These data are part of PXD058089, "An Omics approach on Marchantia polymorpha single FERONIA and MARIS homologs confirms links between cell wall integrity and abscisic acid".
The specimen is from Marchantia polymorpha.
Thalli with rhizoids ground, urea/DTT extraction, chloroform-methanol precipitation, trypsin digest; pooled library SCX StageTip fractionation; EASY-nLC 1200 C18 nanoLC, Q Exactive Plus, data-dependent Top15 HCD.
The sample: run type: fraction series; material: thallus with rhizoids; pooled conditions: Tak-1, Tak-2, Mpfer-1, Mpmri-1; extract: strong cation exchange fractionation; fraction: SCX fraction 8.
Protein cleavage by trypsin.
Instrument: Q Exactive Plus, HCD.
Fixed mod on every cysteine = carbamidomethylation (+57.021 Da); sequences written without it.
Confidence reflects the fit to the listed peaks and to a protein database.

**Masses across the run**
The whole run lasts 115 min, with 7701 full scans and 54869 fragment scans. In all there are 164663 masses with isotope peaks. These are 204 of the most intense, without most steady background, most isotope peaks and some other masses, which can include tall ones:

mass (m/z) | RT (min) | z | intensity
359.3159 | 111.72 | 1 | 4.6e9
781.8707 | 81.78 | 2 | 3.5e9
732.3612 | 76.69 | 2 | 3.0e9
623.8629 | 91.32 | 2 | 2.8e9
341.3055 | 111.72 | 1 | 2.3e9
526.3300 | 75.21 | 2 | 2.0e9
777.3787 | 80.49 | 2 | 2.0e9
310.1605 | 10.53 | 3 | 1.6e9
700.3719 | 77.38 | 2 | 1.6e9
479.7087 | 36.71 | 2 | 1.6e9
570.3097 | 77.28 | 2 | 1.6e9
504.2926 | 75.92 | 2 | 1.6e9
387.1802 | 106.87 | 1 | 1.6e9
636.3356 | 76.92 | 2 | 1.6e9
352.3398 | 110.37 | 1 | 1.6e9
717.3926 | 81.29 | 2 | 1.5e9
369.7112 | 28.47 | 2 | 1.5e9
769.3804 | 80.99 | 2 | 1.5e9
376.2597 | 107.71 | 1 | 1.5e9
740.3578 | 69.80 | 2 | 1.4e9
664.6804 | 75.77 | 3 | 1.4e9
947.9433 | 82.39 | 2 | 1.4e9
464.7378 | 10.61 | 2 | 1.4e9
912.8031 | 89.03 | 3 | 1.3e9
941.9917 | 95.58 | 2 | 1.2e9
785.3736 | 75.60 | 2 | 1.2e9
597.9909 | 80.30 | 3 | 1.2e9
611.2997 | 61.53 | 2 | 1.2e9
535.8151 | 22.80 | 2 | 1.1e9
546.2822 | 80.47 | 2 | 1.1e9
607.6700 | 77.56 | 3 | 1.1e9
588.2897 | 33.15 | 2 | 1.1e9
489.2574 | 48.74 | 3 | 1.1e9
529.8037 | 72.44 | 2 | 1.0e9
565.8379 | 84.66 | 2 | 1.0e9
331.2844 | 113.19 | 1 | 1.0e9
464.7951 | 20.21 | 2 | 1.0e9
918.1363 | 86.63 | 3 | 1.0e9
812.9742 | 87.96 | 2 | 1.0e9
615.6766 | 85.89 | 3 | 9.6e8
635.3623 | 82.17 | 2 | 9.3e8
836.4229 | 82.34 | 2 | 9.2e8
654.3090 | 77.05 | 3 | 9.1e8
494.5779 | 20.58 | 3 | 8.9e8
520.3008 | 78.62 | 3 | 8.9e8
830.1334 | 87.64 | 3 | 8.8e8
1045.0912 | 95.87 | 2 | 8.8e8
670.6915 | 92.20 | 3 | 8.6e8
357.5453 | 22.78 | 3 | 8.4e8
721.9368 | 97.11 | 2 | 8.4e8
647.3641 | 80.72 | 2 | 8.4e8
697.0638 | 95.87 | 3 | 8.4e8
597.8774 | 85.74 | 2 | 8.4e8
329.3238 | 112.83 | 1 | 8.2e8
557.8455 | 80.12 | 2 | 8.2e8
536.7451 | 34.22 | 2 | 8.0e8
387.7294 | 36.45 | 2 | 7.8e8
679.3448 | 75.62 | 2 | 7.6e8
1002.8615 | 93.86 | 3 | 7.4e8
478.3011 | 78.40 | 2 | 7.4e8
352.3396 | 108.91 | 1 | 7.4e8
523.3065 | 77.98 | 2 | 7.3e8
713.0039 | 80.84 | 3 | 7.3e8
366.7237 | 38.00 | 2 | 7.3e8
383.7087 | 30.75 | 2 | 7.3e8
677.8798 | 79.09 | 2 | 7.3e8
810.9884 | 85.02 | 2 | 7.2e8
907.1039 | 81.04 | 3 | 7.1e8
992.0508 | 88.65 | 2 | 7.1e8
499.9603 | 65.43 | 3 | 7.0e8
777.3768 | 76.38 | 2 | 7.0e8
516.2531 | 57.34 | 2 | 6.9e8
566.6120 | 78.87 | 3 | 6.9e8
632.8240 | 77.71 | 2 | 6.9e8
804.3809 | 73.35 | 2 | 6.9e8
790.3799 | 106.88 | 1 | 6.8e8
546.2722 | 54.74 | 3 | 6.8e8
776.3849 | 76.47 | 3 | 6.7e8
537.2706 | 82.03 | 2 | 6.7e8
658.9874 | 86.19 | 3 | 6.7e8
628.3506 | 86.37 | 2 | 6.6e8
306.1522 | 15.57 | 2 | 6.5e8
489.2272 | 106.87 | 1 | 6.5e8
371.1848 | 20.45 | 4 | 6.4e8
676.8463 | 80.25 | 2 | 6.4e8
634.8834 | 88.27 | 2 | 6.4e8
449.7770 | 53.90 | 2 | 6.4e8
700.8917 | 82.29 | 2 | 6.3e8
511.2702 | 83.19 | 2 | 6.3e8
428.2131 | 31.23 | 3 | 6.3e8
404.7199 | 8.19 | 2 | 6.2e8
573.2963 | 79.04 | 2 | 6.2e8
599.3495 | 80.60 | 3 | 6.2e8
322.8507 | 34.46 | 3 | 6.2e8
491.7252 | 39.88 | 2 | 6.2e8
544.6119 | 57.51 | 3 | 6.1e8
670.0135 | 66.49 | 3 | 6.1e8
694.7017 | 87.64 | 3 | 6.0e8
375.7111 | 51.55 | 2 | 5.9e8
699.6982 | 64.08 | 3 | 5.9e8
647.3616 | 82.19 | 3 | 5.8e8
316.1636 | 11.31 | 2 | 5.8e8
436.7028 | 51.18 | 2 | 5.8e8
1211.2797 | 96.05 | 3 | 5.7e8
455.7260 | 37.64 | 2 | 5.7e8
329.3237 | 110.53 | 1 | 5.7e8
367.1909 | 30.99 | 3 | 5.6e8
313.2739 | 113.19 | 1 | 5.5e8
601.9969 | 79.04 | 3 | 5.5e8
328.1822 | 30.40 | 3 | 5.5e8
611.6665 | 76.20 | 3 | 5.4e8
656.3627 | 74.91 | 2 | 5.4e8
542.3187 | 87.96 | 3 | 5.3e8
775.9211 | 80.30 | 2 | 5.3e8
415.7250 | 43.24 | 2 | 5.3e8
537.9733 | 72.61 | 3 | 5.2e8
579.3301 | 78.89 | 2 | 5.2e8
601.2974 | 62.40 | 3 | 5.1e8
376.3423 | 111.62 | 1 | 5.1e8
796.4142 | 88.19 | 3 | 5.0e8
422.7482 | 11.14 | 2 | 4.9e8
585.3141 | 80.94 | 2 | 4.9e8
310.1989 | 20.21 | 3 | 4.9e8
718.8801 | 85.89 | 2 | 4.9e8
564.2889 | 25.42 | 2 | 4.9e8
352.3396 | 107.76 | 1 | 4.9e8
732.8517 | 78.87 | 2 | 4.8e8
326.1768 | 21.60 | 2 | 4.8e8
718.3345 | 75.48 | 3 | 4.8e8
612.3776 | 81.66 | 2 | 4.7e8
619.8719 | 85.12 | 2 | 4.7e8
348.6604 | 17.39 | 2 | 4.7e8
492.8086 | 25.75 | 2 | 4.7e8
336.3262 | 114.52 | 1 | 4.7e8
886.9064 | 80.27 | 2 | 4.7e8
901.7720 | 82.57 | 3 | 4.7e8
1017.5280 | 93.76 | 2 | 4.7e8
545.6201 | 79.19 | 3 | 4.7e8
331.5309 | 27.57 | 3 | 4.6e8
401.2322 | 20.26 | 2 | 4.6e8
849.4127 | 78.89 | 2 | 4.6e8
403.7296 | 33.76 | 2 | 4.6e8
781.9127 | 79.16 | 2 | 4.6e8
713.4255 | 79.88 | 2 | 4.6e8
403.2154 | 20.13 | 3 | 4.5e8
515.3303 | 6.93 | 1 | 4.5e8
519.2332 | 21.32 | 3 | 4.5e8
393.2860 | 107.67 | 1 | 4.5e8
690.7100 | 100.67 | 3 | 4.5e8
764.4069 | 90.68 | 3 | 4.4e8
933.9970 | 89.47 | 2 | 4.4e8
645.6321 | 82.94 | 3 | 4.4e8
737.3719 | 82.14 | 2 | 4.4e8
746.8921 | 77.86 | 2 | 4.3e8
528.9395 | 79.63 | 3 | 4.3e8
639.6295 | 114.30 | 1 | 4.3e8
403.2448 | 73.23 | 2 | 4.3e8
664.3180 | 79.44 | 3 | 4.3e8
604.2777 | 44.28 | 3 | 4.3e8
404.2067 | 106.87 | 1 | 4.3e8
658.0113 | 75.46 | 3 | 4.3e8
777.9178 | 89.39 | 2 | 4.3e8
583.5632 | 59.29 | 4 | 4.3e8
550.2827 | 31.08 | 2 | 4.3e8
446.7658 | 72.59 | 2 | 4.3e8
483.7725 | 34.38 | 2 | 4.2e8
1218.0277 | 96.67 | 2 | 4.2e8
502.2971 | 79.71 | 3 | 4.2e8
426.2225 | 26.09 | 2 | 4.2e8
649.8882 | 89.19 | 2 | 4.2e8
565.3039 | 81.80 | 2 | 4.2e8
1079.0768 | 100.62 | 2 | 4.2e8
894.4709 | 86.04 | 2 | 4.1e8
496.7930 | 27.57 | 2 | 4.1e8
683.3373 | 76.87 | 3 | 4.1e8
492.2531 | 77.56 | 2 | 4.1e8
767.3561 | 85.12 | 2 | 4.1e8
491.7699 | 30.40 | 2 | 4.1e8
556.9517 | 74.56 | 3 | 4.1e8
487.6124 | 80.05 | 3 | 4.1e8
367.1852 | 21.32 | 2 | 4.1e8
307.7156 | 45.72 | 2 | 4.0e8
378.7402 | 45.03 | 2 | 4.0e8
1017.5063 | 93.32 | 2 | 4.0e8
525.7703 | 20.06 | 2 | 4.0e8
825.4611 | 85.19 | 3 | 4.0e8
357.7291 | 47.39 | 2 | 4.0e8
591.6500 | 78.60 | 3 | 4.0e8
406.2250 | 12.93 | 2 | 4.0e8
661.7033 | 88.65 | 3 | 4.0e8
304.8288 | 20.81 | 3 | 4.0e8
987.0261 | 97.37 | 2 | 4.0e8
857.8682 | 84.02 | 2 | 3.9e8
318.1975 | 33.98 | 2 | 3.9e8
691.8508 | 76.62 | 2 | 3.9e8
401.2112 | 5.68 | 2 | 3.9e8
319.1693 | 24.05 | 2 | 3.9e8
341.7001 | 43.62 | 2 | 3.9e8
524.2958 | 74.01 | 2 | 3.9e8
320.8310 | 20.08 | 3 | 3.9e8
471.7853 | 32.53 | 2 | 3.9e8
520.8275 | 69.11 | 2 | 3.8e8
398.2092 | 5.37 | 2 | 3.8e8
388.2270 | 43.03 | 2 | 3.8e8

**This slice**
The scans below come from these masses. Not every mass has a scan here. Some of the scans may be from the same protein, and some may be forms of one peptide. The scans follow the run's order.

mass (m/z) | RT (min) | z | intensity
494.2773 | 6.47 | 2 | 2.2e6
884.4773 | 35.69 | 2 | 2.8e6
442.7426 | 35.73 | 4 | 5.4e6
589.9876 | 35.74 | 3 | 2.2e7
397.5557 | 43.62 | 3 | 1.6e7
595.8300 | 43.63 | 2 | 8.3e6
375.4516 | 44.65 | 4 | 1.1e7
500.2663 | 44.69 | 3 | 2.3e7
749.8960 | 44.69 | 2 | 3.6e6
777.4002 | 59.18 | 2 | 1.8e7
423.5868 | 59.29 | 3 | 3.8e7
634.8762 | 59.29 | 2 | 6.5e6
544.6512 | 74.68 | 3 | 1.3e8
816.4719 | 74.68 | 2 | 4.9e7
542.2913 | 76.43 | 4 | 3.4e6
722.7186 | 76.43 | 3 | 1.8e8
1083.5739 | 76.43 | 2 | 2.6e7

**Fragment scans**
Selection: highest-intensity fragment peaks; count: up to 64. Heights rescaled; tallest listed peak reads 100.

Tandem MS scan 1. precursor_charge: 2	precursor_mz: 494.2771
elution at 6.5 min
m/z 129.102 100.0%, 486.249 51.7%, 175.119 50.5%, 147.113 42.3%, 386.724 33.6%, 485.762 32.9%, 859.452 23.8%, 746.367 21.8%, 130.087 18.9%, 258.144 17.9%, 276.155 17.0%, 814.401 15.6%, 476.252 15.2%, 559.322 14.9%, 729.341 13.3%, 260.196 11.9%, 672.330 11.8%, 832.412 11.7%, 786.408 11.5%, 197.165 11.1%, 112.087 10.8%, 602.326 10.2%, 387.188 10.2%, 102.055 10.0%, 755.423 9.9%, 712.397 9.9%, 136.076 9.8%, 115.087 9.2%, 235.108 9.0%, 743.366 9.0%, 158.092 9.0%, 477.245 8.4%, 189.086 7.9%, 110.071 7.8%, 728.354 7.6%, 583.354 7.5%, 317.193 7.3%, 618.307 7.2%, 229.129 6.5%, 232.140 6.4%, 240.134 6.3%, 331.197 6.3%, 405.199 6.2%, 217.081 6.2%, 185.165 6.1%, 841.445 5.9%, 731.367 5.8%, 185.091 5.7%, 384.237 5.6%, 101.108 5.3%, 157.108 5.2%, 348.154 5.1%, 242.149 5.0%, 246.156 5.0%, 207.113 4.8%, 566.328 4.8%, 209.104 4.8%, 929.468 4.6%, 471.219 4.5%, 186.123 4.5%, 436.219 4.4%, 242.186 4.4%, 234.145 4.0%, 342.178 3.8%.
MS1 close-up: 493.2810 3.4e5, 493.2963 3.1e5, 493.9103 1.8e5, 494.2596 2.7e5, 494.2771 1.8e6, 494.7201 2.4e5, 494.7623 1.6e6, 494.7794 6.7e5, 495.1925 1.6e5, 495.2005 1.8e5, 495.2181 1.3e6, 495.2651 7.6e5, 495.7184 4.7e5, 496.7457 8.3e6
Assignments: a1 = 101.108, imm E = 102.055, y1-H2O = 129.102, y1-NH3 = 130.087, y1 = 147.113, b2 = 242.186, y2-H2O = 258.144, y2 = 276.155, int QNV = 342.178, y3-H2O = 387.188, y3 = 405.199, int QNVE = 471.219, prec-NH3++ = 485.762, y4-H2O = 486.249, b5-NH3 = 566.328, b5 = 583.354, y5 = 618.307, b6 = 712.397, y6-H2O = 728.354, y6-NH3 = 729.341, y6 = 746.367, b7 = 841.445, y7 = 859.452
Possible peptides:
1. KIQNVEEK 0.99

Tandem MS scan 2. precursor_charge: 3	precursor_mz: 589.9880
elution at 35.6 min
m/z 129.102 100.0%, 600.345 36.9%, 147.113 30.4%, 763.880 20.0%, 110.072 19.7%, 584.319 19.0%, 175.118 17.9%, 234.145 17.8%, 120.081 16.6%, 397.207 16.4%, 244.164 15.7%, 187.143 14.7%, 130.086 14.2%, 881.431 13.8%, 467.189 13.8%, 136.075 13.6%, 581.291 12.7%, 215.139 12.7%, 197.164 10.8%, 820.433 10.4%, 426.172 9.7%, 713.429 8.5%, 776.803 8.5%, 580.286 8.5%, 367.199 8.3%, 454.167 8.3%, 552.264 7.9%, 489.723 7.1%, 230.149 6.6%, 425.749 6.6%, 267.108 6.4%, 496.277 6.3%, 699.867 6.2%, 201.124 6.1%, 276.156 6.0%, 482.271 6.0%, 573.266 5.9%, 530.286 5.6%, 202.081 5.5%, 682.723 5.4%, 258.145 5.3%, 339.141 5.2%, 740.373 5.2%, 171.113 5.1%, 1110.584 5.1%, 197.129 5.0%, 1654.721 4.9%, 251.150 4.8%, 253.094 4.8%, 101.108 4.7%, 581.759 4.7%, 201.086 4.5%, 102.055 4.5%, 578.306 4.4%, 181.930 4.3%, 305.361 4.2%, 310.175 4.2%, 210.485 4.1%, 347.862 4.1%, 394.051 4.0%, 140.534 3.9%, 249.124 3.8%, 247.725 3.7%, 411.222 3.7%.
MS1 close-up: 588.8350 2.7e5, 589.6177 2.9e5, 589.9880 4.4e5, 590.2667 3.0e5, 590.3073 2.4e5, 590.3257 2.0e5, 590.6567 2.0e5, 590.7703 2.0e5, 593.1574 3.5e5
Assignments: a1 = 101.108, imm E = 102.055, y1-H2O = 129.102, y1-NH3 = 130.086, imm Y = 136.075, y1 = 147.113, y2 = 234.145, y3 = 397.207, y4 = 496.277, b10++ = 530.286, b11-H2O++ = 578.306, prec-NH3+++ = 584.319, y14++ = 763.880, y15++ = 820.433, y8 = 881.431, y10 = 1110.584
Possible peptides:
1. KIETSVTKGDNVVYSK 0.99

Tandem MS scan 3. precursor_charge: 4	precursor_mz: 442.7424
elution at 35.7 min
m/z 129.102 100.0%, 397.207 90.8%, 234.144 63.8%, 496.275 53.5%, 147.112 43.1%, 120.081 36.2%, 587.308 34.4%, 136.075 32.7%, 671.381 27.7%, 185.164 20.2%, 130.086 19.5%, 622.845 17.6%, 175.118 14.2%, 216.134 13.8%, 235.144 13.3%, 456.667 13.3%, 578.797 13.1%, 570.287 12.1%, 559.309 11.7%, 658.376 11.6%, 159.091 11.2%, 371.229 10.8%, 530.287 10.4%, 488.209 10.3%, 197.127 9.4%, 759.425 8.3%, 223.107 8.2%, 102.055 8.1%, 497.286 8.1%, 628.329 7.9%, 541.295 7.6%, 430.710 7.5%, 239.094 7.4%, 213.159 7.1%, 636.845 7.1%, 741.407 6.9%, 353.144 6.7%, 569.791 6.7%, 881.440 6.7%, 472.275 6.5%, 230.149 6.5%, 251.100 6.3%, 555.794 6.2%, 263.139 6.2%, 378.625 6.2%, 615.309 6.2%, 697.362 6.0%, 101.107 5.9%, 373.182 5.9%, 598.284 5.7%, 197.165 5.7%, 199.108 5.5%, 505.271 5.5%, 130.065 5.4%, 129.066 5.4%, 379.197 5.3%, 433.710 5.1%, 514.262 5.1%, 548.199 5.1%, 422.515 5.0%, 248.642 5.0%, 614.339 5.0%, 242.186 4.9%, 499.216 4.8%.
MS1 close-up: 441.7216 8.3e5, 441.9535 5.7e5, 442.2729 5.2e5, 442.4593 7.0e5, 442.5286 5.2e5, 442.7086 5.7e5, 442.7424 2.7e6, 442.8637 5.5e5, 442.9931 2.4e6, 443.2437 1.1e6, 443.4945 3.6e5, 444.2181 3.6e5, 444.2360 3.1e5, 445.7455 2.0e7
The same neutral mass as scan 2, at another charge and at about the same time. The peaks in common include that scan's b10++, y1, y2, y3, y4 and y8.
Assignments: a1 = 101.107, imm E = 102.055, y1-H2O = 129.102, y1-NH3 = 130.086, imm Y = 136.075, y1 = 147.112, y3++ = 199.108, y2-H2O = 216.134, int YS-CO = 223.107, int TK = 230.149, y2 = 234.144, int VY-CO = 235.144, b2 = 242.186, y4++ = 248.642, int YS = 251.100, int VY = 263.139, b3 = 371.229, y3-H2O = 379.197, y3 = 397.207, b4 = 472.275, y4 = 496.275, y9++ = 505.271, b10++ = 530.287, b15+++ = 541.295, y10++ = 555.794, b5 = 559.309, b11-NH3++ = 578.797, b11++ = 587.308, b12-NH3++ = 628.329, b12++ = 636.845, b6 = 658.376, b7-H2O = 741.407, b7 = 759.425, y8 = 881.440
Possible peptides:
1. KIETSVTKGDNVVYSK 0.99

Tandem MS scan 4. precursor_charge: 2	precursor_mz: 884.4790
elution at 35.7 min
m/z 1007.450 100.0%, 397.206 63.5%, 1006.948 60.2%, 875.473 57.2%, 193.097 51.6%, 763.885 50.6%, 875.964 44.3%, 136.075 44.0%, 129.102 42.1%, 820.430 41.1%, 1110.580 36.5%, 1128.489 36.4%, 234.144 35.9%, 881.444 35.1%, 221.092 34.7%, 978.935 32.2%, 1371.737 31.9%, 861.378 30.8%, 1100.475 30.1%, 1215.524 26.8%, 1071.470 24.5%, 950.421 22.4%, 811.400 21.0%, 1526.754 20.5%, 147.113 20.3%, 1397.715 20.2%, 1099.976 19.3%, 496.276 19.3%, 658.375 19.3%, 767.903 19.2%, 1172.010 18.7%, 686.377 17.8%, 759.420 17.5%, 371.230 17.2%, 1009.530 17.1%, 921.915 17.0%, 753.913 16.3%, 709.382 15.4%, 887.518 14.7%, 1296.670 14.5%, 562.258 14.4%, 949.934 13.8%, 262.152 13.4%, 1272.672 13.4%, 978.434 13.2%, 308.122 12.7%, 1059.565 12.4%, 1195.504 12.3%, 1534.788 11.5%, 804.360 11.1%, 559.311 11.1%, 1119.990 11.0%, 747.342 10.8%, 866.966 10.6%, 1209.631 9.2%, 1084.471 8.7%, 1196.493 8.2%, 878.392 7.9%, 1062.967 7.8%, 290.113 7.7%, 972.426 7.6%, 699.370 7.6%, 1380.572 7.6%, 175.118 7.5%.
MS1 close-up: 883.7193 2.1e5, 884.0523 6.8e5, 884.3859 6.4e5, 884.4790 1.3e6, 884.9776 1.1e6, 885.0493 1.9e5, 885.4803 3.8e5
The same neutral mass as scan 2, in a different charge state and at about the same time. Shared peaks include that scan's y1, y2, y3, y4, y8, y10, y14++ and y15++.
Assignments: y1-H2O = 129.102, imm Y = 136.075, y1 = 147.113, y2 = 234.144, b3 = 371.230, y3 = 397.206, y4 = 496.276, b5 = 559.311, b6 = 658.375, b13++ = 686.377, y13++ = 699.370, y6 = 709.382, b7 = 759.420, y14++ = 763.885, b14++ = 767.903, y15++ = 820.430, prec-H2O++ = 875.473, prec-NH3++ = 875.964, y8 = 881.444, b8 = 887.518, y9 = 1009.530, b10 = 1059.565, y10 = 1110.580, y11 = 1209.631, b12 = 1272.672, y12 = 1296.670, b13 = 1371.737, y13 = 1397.715, y14 = 1526.754, b14 = 1534.788
Possible peptides:
1. KIETSVTKGDNVVYSK 0.99

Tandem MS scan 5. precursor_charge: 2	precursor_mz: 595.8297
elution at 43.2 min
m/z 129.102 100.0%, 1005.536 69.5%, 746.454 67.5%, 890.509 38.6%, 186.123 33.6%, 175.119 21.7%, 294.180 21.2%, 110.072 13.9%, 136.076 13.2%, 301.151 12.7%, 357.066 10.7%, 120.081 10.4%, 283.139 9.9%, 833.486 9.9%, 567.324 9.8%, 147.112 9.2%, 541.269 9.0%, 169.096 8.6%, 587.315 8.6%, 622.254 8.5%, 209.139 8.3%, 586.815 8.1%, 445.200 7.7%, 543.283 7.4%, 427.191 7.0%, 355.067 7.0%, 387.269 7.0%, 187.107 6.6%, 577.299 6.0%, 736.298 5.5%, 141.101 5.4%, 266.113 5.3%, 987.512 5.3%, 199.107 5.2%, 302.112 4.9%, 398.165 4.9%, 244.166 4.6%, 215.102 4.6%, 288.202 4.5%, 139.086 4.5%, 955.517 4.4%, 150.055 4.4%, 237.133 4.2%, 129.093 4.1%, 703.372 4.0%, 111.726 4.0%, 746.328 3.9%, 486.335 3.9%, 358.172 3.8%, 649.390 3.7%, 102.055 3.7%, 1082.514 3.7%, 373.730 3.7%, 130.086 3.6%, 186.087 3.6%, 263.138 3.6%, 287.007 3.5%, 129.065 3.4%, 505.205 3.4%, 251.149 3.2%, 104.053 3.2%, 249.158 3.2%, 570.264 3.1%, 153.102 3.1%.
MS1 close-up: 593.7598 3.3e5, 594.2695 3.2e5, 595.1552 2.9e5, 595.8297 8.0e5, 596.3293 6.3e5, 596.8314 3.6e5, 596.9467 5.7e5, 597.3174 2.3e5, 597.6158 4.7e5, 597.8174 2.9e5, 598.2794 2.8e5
Assignments: imm Y = 136.076, b2-NH3 = 169.096, y1 = 175.119, b2 = 186.123, int YV = 263.138, b3-H2O = 283.139, y2 = 288.202, b3 = 301.151, b4 = 358.172, y6++ = 373.730, y3 = 387.269, b5-H2O = 427.191, b5 = 445.200, y4 = 486.335, y10++ = 567.324, prec-NH3++ = 587.315, y6 = 746.454, y7 = 833.486, y8 = 890.509, y9 = 1005.536
Possible peptides:
1. GKDGSPYVVLR 0.99

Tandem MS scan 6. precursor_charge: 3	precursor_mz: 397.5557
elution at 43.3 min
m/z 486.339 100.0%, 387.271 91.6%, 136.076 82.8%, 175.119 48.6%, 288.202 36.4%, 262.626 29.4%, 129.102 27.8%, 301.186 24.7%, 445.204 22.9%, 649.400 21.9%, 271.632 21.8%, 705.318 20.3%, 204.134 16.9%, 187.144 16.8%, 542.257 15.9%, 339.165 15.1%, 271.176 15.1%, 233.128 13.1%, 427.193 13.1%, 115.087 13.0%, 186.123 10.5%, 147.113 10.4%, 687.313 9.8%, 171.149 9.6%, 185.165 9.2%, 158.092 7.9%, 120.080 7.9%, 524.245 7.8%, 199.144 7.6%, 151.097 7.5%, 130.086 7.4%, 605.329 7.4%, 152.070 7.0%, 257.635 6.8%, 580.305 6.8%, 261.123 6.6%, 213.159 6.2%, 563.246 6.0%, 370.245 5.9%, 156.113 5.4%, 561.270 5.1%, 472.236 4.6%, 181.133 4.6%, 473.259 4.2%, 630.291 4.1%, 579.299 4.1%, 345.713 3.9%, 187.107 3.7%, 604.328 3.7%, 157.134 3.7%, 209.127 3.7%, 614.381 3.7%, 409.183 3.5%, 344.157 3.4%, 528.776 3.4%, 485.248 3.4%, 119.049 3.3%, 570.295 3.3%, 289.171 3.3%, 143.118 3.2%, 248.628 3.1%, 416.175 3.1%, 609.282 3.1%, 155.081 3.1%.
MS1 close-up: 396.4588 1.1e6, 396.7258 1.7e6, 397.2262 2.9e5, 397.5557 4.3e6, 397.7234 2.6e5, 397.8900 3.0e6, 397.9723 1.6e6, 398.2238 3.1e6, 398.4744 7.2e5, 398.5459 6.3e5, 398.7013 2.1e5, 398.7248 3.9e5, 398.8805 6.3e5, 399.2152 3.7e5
Same neutral mass as scan 5, in a different charge state and at about the same time. The peaks in common include that scan's b2, b5, y1, y2, y3 and y4.
Assignments: imm Y = 136.076, y1-NH3 = 158.092, int VV-CO = 171.149, y1 = 175.119, int VL-CO = 185.165, b2 = 186.123, int VV = 199.144, int VL = 213.159, int PY-CO = 233.128, int PY = 261.123, b6-H2O++ = 262.626, y2-NH3 = 271.176, b6++ = 271.632, y2 = 288.202, b7-H2O++ = 344.157, y3-NH3 = 370.245, y3 = 387.271, b5-H2O = 427.193, b5 = 445.204, y4 = 486.339, b6-H2O = 524.245, b6 = 542.257, y5 = 649.400, b7-H2O = 687.313, b7 = 705.318
Possible peptides:
1. GKDGSPYVVLR 0.99

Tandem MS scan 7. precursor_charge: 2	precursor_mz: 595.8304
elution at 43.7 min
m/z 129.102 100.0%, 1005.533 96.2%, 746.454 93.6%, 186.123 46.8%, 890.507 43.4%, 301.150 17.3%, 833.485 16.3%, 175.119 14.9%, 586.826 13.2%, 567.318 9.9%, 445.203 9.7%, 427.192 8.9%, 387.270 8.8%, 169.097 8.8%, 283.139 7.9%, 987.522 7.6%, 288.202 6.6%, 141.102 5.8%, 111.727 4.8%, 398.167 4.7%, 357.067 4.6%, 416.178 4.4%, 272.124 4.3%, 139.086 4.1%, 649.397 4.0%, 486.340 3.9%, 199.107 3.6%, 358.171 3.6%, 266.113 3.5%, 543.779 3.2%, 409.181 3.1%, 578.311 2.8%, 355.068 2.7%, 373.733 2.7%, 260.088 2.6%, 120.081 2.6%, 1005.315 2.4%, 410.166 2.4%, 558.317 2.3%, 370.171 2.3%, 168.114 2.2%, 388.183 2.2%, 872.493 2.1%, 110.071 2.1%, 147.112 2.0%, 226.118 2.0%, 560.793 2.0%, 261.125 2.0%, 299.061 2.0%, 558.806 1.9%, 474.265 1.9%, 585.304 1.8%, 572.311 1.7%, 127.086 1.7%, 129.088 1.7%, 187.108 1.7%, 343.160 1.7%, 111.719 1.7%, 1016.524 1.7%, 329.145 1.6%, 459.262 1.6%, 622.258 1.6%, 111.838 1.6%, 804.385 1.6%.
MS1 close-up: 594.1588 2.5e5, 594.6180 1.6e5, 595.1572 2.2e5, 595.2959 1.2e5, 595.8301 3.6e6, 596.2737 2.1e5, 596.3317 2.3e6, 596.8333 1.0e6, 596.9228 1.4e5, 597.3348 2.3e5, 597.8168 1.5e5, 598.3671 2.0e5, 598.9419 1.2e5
Same neutral mass as scan 6, in a different charge state and at about the same time. Shared peaks include scan 6's b2, b5, y1, y2, y3, y4 and y5.
Assignments: b2-H2O = 168.114, b2-NH3 = 169.097, y1 = 175.119, b2 = 186.123, int DGS = 260.088, int PY = 261.125, b3-H2O = 283.139, y2 = 288.202, b3 = 301.150, b4 = 358.171, y6++ = 373.733, y3 = 387.270, int KDGS = 388.183, b5-H2O = 427.192, b5 = 445.203, int PYVV = 459.262, y4 = 486.340, y10-H2O++ = 558.317, y10-NH3++ = 558.806, y10++ = 567.318, prec-H2O++ = 586.826, y5 = 649.397, y6 = 746.454, b8 = 804.385, y7 = 833.485, y8-H2O = 872.493, y8 = 890.507, y9-H2O = 987.522, y9 = 1005.533
Possible peptides:
1. GKDGSPYVVLR 0.99

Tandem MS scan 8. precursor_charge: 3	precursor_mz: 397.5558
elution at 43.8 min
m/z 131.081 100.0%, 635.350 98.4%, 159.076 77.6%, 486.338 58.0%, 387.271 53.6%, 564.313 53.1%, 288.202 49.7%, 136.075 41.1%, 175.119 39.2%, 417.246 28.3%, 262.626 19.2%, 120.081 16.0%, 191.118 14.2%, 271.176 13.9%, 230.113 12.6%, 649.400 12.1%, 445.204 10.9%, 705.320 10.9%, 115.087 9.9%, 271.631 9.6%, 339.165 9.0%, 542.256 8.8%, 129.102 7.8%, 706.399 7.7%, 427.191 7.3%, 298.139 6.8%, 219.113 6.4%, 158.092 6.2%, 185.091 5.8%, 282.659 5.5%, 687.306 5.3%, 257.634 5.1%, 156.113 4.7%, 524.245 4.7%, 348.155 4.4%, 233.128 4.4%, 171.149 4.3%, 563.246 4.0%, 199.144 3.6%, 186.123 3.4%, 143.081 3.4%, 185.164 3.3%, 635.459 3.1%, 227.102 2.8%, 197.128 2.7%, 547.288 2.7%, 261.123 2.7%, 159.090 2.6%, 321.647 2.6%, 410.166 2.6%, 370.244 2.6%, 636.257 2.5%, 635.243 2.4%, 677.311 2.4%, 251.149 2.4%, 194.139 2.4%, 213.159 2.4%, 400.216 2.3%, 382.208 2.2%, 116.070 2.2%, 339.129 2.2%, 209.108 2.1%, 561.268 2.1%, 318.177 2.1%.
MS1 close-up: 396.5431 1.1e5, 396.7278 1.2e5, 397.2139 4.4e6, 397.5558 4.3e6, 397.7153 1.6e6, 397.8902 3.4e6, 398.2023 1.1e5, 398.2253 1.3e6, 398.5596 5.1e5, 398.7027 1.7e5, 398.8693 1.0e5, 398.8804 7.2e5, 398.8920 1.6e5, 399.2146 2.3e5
The same precursor as scan 6. Shared peaks include that scan's b6, b6++, b7, y1, y2, y3, y4 and y5.
Assignments: imm Y = 136.075, y1-NH3 = 158.092, int VV-CO = 171.149, y1 = 175.119, int SP = 185.091, int VL-CO = 185.164, b2 = 186.123, y3++ = 194.139, int VV = 199.144, int VL = 213.159, int PY-CO = 233.128, int PY = 261.123, b6-H2O++ = 262.626, y2-NH3 = 271.176, b6++ = 271.631, y2 = 288.202, int SPY = 348.155, y3-NH3 = 370.244, y3 = 387.271, y7++ = 417.246, b5-H2O = 427.191, b5 = 445.204, y4 = 486.338, b6-H2O = 524.245, b6 = 542.256, y5 = 649.400, b7-H2O = 687.306, b7 = 705.320
Possible peptides:
1. GKDGSPYVVLR 0.99

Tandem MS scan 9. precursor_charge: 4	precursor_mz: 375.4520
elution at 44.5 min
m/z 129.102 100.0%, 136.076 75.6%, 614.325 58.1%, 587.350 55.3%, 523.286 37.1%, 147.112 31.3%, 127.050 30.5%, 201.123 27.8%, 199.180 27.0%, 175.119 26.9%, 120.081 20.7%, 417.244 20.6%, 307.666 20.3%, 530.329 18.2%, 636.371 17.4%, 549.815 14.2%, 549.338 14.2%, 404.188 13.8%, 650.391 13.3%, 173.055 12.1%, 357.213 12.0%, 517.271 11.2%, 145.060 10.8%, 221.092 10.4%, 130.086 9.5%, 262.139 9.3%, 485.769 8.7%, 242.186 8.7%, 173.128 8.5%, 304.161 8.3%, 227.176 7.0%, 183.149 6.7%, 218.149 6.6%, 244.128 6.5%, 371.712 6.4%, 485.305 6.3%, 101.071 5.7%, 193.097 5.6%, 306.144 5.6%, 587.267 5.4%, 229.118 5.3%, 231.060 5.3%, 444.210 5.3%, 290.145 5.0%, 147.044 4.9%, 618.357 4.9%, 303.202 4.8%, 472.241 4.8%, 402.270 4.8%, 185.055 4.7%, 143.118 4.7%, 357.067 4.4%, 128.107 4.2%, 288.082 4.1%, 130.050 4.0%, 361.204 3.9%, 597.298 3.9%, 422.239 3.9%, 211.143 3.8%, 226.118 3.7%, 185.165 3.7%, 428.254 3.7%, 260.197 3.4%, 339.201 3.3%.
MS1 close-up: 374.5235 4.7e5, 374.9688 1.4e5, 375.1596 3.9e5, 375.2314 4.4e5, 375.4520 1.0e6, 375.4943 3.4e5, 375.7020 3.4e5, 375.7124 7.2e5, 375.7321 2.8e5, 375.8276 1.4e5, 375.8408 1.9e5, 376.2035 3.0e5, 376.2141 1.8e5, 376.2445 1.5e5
Assignments: a2 = 145.060, b2 = 173.055, y1 = 175.119, b3 = 288.082, y2 = 290.145, y5++ = 307.666, int DIK = 357.213, y6++ = 371.712, y3 = 404.188, y7++ = 428.254, int DDIK = 472.241, int KDLK = 485.305, y8++ = 485.769, y4 = 517.271, y9++ = 549.815, y5-NH3 = 597.298, y5 = 614.325
Possible peptides:
1. GDDIKDLKPLNDR 0.99

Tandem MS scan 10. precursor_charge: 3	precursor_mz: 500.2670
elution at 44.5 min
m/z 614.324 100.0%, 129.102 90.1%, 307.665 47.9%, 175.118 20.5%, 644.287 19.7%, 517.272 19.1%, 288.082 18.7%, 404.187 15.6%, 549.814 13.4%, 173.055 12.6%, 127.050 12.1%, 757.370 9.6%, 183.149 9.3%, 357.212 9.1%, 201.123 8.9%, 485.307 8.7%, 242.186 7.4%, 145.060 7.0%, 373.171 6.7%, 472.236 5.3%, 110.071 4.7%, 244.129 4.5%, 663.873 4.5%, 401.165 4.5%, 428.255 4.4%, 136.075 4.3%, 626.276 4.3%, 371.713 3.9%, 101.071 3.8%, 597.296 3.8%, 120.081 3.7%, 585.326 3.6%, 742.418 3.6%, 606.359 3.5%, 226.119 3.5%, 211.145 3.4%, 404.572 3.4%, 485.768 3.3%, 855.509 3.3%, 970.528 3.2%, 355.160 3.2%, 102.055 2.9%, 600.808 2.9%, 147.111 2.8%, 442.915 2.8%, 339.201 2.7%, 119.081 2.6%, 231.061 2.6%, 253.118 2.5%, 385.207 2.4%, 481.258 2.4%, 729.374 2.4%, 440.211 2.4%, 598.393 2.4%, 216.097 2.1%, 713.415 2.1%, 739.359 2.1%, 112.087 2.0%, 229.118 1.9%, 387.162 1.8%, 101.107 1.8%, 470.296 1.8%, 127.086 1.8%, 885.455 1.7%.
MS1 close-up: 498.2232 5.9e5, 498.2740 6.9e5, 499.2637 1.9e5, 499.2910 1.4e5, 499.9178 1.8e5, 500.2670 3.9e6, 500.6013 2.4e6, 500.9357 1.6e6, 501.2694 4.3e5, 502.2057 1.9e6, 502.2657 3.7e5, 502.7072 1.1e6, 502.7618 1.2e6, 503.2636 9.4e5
The same neutral mass as scan 9, at another charge and at about the same time. Shared peaks include that scan's y3, y4, y5, y5++, y6++, y7++, y8++ and y9++.
Assignments: imm K = 101.107, imm R-NH3 = 112.087, a2 = 145.060, b2 = 173.055, y1 = 175.118, int PL-CO = 183.149, int DI-CO = 201.123, int PL = 211.145, int DI = 229.118, int DD = 231.061, int IK = 242.186, int KD = 244.129, b3 = 288.082, y5++ = 307.665, int DIK = 357.212, y6++ = 371.713, a4 = 373.171, y3-NH3 = 387.162, b4 = 401.165, y3 = 404.187, y10+++ = 404.572, y7++ = 428.255, int PLND = 440.211, y11+++ = 442.915, int IKDL = 470.296, int DDIK = 472.236, y12+++ = 481.258, int KDLK = 485.307, y8++ = 485.768, y4 = 517.272, y9++ = 549.814, y5-NH3 = 597.296, y10++ = 606.359, y5 = 614.324, b6-H2O = 626.276, b6 = 644.287, y11++ = 663.873, a7 = 729.374, b7-H2O = 739.359, y6 = 742.418, b7 = 757.370, y7 = 855.509, y8 = 970.528
Possible peptides:
1. GDDIKDLKPLNDR 0.99

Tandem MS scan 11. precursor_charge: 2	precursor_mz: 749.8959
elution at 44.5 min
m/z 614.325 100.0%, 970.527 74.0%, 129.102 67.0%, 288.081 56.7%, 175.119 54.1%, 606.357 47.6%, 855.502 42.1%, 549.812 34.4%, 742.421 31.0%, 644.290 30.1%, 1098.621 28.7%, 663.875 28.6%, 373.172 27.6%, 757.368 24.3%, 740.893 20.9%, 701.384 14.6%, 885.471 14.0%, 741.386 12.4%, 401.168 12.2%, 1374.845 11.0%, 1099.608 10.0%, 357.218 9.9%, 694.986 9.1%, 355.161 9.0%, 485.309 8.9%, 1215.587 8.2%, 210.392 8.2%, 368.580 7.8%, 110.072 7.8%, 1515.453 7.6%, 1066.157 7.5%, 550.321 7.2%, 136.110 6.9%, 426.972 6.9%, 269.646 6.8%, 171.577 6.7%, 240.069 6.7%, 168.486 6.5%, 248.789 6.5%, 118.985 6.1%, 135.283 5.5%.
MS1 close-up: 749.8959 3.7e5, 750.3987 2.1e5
Same neutral mass as scan 9, at another charge and at about the same time. The peaks in common include scan 9's b3, y1, y5 and y9++.
Assignments: y1 = 175.119, b3 = 288.081, a4 = 373.172, b4 = 401.168, int KDLK = 485.309, y9++ = 549.812, y10++ = 606.357, y5 = 614.325, b6 = 644.290, y11++ = 663.875, prec-H2O++ = 740.893, prec-NH3++ = 741.386, y6 = 742.421, b7 = 757.368, y7 = 855.502, b8 = 885.471, y8 = 970.527, y9 = 1098.621
Possible peptides:
1. GDDIKDLKPLNDR 0.99

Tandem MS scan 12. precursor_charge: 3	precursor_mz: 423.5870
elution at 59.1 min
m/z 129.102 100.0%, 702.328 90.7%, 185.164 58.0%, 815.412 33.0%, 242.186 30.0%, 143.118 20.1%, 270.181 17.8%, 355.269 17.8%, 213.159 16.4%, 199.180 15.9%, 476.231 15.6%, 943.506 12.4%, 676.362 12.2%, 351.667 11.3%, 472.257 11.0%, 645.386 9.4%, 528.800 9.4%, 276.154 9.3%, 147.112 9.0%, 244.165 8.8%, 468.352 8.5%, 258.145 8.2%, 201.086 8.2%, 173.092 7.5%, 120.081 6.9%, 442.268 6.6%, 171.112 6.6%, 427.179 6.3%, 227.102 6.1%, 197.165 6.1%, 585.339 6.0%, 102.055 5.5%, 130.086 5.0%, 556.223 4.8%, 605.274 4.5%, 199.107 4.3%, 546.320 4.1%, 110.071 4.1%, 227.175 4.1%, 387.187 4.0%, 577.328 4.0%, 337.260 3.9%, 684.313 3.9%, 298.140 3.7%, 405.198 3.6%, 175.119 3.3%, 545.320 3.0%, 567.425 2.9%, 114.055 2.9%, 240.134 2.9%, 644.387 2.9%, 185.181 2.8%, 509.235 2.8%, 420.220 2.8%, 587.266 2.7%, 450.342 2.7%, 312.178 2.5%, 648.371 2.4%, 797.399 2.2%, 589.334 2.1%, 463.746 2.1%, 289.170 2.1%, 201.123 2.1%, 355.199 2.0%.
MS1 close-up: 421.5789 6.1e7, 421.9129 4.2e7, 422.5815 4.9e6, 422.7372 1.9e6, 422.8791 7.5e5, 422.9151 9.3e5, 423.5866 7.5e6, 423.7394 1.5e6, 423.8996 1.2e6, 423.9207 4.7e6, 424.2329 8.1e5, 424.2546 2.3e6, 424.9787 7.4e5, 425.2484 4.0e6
Assignments: imm E = 102.055, y1-H2O = 129.102, y1-NH3 = 130.086, y1 = 147.112, int EA-CO = 173.092, a2 = 185.164, int PE-CO = 199.107, int LI-CO = 199.180, int EA = 201.086, b2 = 213.159, int PE = 227.102, int LI = 227.175, int IK = 242.186, y2-H2O = 258.145, y2 = 276.154, int PEA = 298.140, y6++ = 351.667, int LIK = 355.269, y3-H2O = 387.187, y3 = 405.198, int PEAE = 427.179, y8-NH3++ = 463.746, int LIKI = 468.352, y8++ = 472.257, y4 = 476.231, y9++ = 528.800, int PEAEE = 556.223, b5 = 567.425, y10++ = 585.339, y5-H2O = 587.266, y5 = 605.274, y6-H2O = 684.313, y6 = 702.328, y7-H2O = 797.399, y7 = 815.412, y8 = 943.506
Possible peptides:
1. VLIKIPEAEEK 0.99

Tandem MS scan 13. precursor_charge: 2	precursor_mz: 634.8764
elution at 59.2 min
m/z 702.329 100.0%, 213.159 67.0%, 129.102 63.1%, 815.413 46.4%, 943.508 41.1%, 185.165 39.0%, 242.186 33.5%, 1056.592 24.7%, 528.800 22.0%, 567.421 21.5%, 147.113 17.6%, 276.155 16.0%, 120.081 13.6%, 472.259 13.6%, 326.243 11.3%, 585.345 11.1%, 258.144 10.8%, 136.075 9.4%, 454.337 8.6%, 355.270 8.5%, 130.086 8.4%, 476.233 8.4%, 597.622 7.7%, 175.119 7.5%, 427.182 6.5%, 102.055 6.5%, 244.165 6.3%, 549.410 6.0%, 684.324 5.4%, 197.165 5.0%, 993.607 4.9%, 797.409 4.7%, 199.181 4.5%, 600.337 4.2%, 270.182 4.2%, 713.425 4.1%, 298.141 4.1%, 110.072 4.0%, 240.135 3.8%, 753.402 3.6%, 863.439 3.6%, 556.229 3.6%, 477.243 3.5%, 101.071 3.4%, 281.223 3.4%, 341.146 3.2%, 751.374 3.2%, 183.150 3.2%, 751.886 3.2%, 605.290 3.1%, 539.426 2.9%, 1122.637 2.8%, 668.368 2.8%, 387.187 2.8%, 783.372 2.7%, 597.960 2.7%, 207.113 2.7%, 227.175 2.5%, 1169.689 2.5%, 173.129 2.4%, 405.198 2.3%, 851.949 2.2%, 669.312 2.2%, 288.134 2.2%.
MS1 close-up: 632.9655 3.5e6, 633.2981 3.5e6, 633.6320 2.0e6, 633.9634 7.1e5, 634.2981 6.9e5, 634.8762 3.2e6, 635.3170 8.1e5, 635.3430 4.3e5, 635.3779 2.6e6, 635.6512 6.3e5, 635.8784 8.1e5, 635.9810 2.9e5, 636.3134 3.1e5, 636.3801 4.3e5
Same neutral mass as scan 12, in a different charge state and at about the same time. Recurring here: that scan's y3, y4, y6, y7, y8, y8++, y9++ and y10++.
Assignments: imm E = 102.055, y1-H2O = 129.102, y1-NH3 = 130.086, y1 = 147.113, a2 = 185.165, int LI-CO = 199.181, b2 = 213.159, int LI = 227.175, int IK = 242.186, y2-H2O = 258.144, y2 = 276.155, int PEA = 298.141, b3 = 326.243, int LIK = 355.270, y3-H2O = 387.187, y3 = 405.198, int PEAE = 427.182, b4 = 454.337, y8++ = 472.259, y4 = 476.233, y9++ = 528.800, a5 = 539.426, b5-H2O = 549.410, b5 = 567.421, y10++ = 585.345, y6-H2O = 684.324, y6 = 702.329, y7-H2O = 797.409, y7 = 815.413, y8 = 943.508, y9 = 1056.592, b10 = 1122.637
Possible peptides:
1. VLIKIPEAEEK 0.99

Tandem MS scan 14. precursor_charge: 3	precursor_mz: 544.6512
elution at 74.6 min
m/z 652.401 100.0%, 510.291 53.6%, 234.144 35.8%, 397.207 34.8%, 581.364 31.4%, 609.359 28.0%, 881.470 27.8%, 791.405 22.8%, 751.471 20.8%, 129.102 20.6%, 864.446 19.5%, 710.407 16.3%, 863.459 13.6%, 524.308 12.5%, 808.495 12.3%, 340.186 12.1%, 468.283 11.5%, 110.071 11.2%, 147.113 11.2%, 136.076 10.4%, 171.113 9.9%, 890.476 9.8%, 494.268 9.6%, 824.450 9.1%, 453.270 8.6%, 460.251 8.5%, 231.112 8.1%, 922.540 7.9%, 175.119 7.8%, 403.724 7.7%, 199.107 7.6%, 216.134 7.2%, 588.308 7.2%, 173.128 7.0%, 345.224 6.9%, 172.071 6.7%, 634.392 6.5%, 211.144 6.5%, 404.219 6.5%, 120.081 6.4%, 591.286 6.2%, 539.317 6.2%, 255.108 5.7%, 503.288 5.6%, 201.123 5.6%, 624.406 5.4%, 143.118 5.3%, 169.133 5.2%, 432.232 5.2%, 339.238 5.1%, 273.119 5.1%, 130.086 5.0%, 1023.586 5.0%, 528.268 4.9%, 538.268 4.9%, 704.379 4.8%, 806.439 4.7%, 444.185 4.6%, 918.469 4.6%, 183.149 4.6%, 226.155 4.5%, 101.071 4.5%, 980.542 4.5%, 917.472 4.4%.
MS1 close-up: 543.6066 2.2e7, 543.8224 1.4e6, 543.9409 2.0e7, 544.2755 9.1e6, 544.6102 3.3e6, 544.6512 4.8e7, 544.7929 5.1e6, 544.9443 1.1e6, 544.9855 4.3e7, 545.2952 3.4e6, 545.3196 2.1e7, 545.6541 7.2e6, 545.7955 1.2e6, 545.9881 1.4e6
Assignments: y1-H2O = 129.102, y1-NH3 = 130.086, imm Y = 136.076, int AV-CO = 143.118, y1 = 147.113, int AV = 171.113, int GN = 172.071, int TV-CO = 173.128, int PL-CO = 183.149, y3++ = 199.107, int TV = 201.123, int PL = 211.144, y2-H2O = 216.134, b2 = 226.155, y2 = 234.144, int GNT-H2O = 255.108, int GNT = 273.119, b3 = 339.238, int PLE = 340.186, y3 = 397.207, y7-H2O++ = 403.724, y7-NH3++ = 404.219, y8-H2O++ = 432.232, int PLEL = 453.270, b4 = 468.283, b10-H2O++ = 503.288, y4 = 510.291, int PLELA = 524.308, b5 = 581.364, y5 = 609.359, a6 = 624.406, b6-H2O = 634.392, b6 = 652.401, y6 = 710.407, b7 = 751.471, y7-H2O = 806.439, b8 = 808.495, y7 = 824.450, y8-H2O = 863.459, y8-NH3 = 864.446, y8 = 881.470, b9 = 922.540, y9 = 980.542, b10 = 1023.586
Possible peptides:
1. KPLELAVGNTVLYSK 0.99
Likely co-fragmented peptide: QFADLHDTLQDAVR/3 at m/z 543.61, with y1 = 175.119, y3 = 345.224, y4 = 460.251, y5 = 588.308, y8 = 917.472

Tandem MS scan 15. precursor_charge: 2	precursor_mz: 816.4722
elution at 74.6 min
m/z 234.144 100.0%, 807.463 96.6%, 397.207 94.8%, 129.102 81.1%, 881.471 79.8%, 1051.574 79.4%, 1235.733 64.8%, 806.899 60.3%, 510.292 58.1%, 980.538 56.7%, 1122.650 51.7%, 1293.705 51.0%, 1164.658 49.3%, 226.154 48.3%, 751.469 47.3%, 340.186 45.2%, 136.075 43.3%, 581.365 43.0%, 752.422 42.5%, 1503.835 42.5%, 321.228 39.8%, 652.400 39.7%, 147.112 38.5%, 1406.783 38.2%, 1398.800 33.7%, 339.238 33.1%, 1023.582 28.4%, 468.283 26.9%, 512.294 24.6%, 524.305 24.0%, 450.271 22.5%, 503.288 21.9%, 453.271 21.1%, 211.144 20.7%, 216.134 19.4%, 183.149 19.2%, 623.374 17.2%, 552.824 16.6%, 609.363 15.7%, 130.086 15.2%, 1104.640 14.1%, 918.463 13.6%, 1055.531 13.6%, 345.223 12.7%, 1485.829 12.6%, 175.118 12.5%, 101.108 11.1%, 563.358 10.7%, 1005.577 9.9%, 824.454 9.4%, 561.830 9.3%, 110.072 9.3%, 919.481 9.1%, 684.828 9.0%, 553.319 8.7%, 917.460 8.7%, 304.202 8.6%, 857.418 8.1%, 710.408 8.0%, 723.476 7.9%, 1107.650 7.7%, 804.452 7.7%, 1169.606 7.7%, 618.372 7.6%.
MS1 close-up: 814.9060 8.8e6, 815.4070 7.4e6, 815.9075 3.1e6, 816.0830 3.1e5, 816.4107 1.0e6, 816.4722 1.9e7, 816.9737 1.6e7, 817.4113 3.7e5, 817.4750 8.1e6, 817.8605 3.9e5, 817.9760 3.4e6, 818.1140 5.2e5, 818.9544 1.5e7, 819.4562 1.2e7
Same neutral mass as scan 14, in a different charge state and at about the same time. The peaks in common include scan 14's y2, y3, y4, y5, y6, y7, y8 and y9.
Assignments: a1 = 101.108, y1-H2O = 129.102, y1-NH3 = 130.086, imm Y = 136.075, y1 = 147.112, int PL-CO = 183.149, int PL = 211.144, y2-H2O = 216.134, b2 = 226.154, y2 = 234.144, b3-H2O = 321.228, b3 = 339.238, int PLE = 340.186, y3 = 397.207, b4-H2O = 450.271, int PLEL = 453.271, b4 = 468.283, b10-H2O++ = 503.288, y4 = 510.292, b10++ = 512.294, int PLELA = 524.305, b11-H2O++ = 552.824, b11-NH3++ = 553.319, b11++ = 561.830, b5-H2O = 563.358, b5 = 581.365, y5 = 609.363, b12++ = 618.372, int PLELAV = 623.374, b6 = 652.400, y6 = 710.408, a7 = 723.476, b7 = 751.469, y14++ = 752.422, prec-H2O++ = 807.463, y7 = 824.454, y8 = 881.471, y9 = 980.538, b10-H2O = 1005.577, b10 = 1023.582, y10 = 1051.574, b11-H2O = 1104.640, b11 = 1122.650, y11 = 1164.658, b12 = 1235.733, y12 = 1293.705, b13 = 1398.800, y13 = 1406.783, b14 = 1485.829, y14 = 1503.835
Possible peptides:
1. KPLELAVGNTVLYSK 0.99

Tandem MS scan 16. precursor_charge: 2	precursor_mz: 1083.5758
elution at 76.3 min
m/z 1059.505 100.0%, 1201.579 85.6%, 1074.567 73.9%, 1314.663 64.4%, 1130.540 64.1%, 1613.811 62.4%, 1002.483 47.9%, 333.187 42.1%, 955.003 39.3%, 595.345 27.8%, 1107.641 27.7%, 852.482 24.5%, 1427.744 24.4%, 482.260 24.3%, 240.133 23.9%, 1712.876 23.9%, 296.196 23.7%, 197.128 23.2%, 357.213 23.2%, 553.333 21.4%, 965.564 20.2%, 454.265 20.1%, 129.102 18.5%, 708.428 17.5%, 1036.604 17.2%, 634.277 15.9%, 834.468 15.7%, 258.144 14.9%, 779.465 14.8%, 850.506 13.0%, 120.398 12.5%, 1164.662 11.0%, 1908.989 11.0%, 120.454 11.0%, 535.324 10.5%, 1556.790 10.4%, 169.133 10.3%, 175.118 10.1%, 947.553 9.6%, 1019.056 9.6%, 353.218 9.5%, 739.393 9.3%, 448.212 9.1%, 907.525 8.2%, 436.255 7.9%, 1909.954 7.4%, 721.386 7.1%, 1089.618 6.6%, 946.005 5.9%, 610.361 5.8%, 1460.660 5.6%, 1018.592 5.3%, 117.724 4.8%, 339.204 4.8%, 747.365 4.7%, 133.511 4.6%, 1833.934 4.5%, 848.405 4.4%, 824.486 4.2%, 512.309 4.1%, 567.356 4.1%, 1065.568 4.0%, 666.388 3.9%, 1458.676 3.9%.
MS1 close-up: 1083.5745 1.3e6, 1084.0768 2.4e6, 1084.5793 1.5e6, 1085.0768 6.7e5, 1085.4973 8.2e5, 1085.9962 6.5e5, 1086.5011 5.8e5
Assignments: int PV-CO = 169.133, y1 = 175.118, int PV = 197.128, b2-H2O = 240.133, b2 = 258.144, int PVV = 296.196, y3 = 333.187, int PVVG = 353.218, b4-H2O = 436.255, y4 = 448.212, b4 = 454.265, int PVVGE = 482.260, b5-H2O = 535.324, b5 = 553.333, int PVVGEI = 595.345, b6 = 610.361, y6 = 634.277, b7-H2O = 721.386, b7 = 739.393, y7 = 747.365, a8 = 824.486, b8-H2O = 834.468, y8 = 848.405, b8 = 852.482, b9-H2O = 947.553, y20++ = 955.003, b9 = 965.564, y10 = 1002.483, b10-H2O = 1018.592, y21++ = 1019.056, b10 = 1036.604, y11 = 1059.505, prec-H2O++ = 1074.567, b11 = 1107.641, y12 = 1130.540, b12 = 1164.662, y13 = 1201.579, y14 = 1314.663, y15 = 1427.744, y16 = 1556.790, y17 = 1613.811, y18 = 1712.876, y20 = 1908.989
Possible peptides:
1. EKPVVGEIIAAGPGTIGEDGTR 0.99

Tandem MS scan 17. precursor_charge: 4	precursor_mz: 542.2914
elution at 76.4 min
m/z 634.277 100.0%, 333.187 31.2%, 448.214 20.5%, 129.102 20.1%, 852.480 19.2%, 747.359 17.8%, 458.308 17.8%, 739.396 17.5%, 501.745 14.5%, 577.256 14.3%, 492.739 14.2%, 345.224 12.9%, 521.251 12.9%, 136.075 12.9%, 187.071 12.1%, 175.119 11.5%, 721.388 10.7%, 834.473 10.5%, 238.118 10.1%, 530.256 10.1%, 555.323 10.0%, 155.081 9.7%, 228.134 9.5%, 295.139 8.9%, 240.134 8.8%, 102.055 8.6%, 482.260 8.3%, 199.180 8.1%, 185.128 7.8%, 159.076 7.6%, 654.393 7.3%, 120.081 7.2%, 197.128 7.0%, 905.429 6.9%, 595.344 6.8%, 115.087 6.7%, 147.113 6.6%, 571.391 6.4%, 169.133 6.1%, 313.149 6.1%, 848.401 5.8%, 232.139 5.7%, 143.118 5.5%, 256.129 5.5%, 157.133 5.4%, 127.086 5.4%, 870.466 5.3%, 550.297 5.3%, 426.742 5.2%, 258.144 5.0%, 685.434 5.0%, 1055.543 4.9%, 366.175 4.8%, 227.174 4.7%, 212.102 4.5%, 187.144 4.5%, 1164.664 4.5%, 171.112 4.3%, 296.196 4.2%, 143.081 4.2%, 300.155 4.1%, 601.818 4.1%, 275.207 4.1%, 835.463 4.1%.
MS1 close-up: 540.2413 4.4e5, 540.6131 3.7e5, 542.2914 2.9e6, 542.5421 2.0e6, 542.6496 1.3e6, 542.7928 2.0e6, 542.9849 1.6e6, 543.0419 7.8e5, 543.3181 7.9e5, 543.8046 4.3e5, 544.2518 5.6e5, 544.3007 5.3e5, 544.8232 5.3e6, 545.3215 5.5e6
Same neutral mass as scan 16, at another charge and at about the same time. Shared peaks include scan 16's b8, b12, y1, y3, y4, y6, y7 and y8.
Assignments: a1 = 102.055, int AA-CO = 115.087, int GP-CO = 127.086, int AA = 143.081, int IG-CO = 143.118, int GP = 155.081, int IA-CO = 157.133, int GT = 159.076, int PV-CO = 169.133, int IG = 171.112, y1 = 175.119, int IA = 185.128, int GE = 187.071, int PV = 197.128, int II-CO = 199.180, int GPG = 212.102, int II = 227.174, int PGT-H2O = 238.118, b2-H2O = 240.134, int PGT = 256.129, b2 = 258.144, int PVV = 296.196, int GEI = 300.155, int GPGT = 313.149, y3 = 333.187, b8++ = 426.742, y4 = 448.214, int PVVGE = 482.260, y10-H2O++ = 492.739, y10++ = 501.745, y11-H2O++ = 521.251, y11++ = 530.256, y5 = 577.256, int PVVGEI = 595.344, y6 = 634.277, b7-H2O = 721.388, b7 = 739.396, y7 = 747.359, b8-H2O = 834.473, y8 = 848.401, b8 = 852.480, y9 = 905.429, b12 = 1164.664
Possible peptides:
1. EKPVVGEIIAAGPGTIGEDGTR 0.99

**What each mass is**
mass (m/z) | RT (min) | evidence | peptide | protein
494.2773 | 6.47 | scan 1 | KIQNVEEK | 20 kDa chaperonin, chloroplastic (A0A176VF36)
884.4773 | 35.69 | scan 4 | KIETSVTKGDNVVYSK | 20 kDa chaperonin, chloroplastic (A0A176VF36)
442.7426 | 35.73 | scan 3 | KIETSVTKGDNVVYSK | 20 kDa chaperonin, chloroplastic (A0A176VF36)
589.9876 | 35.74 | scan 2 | KIETSVTKGDNVVYSK | 20 kDa chaperonin, chloroplastic (A0A176VF36)
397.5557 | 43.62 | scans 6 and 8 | GKDGSPYVVLR | 20 kDa chaperonin, chloroplastic (A0A176VF36)
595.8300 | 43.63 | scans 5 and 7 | GKDGSPYVVLR | 20 kDa chaperonin, chloroplastic (A0A176VF36)
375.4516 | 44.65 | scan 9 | GDDIKDLKPLNDR | 20 kDa chaperonin, chloroplastic (A0A176VF36)
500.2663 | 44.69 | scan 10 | GDDIKDLKPLNDR | 20 kDa chaperonin, chloroplastic (A0A176VF36)
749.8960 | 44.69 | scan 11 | GDDIKDLKPLNDR | 20 kDa chaperonin, chloroplastic (A0A176VF36)
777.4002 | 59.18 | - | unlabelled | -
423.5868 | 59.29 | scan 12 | VLIKIPEAEEK | 20 kDa chaperonin, chloroplastic (A0A176VF36)
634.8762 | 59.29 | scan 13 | VLIKIPEAEEK | 20 kDa chaperonin, chloroplastic (A0A176VF36)
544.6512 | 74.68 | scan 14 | KPLELAVGNTVLYSK | 20 kDa chaperonin, chloroplastic (A0A176VF36)
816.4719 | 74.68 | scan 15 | KPLELAVGNTVLYSK | 20 kDa chaperonin, chloroplastic (A0A176VF36)
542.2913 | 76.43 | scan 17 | EKPVVGEIIAAGPGTIGEDGTR | 20 kDa chaperonin, chloroplastic (A0A176VF36)
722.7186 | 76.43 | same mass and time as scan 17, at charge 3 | EKPVVGEIIAAGPGTIGEDGTR | 20 kDa chaperonin, chloroplastic (A0A176VF36)
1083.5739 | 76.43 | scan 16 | EKPVVGEIIAAGPGTIGEDGTR | 20 kDa chaperonin, chloroplastic (A0A176VF36)

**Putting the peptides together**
- Scans 1, 2, 3, 4, 5, 6, 7, 8, 9, 10, 11, 12, 13, 14, 15, 16 and 17: 7 peptides of 20 kDa chaperonin, chloroplastic (AXG93_1040s1240, A0A176VF36). These scans cover residues 72-79, 112-127, 154-177, 190-226 and 234-244 of its 253 residues.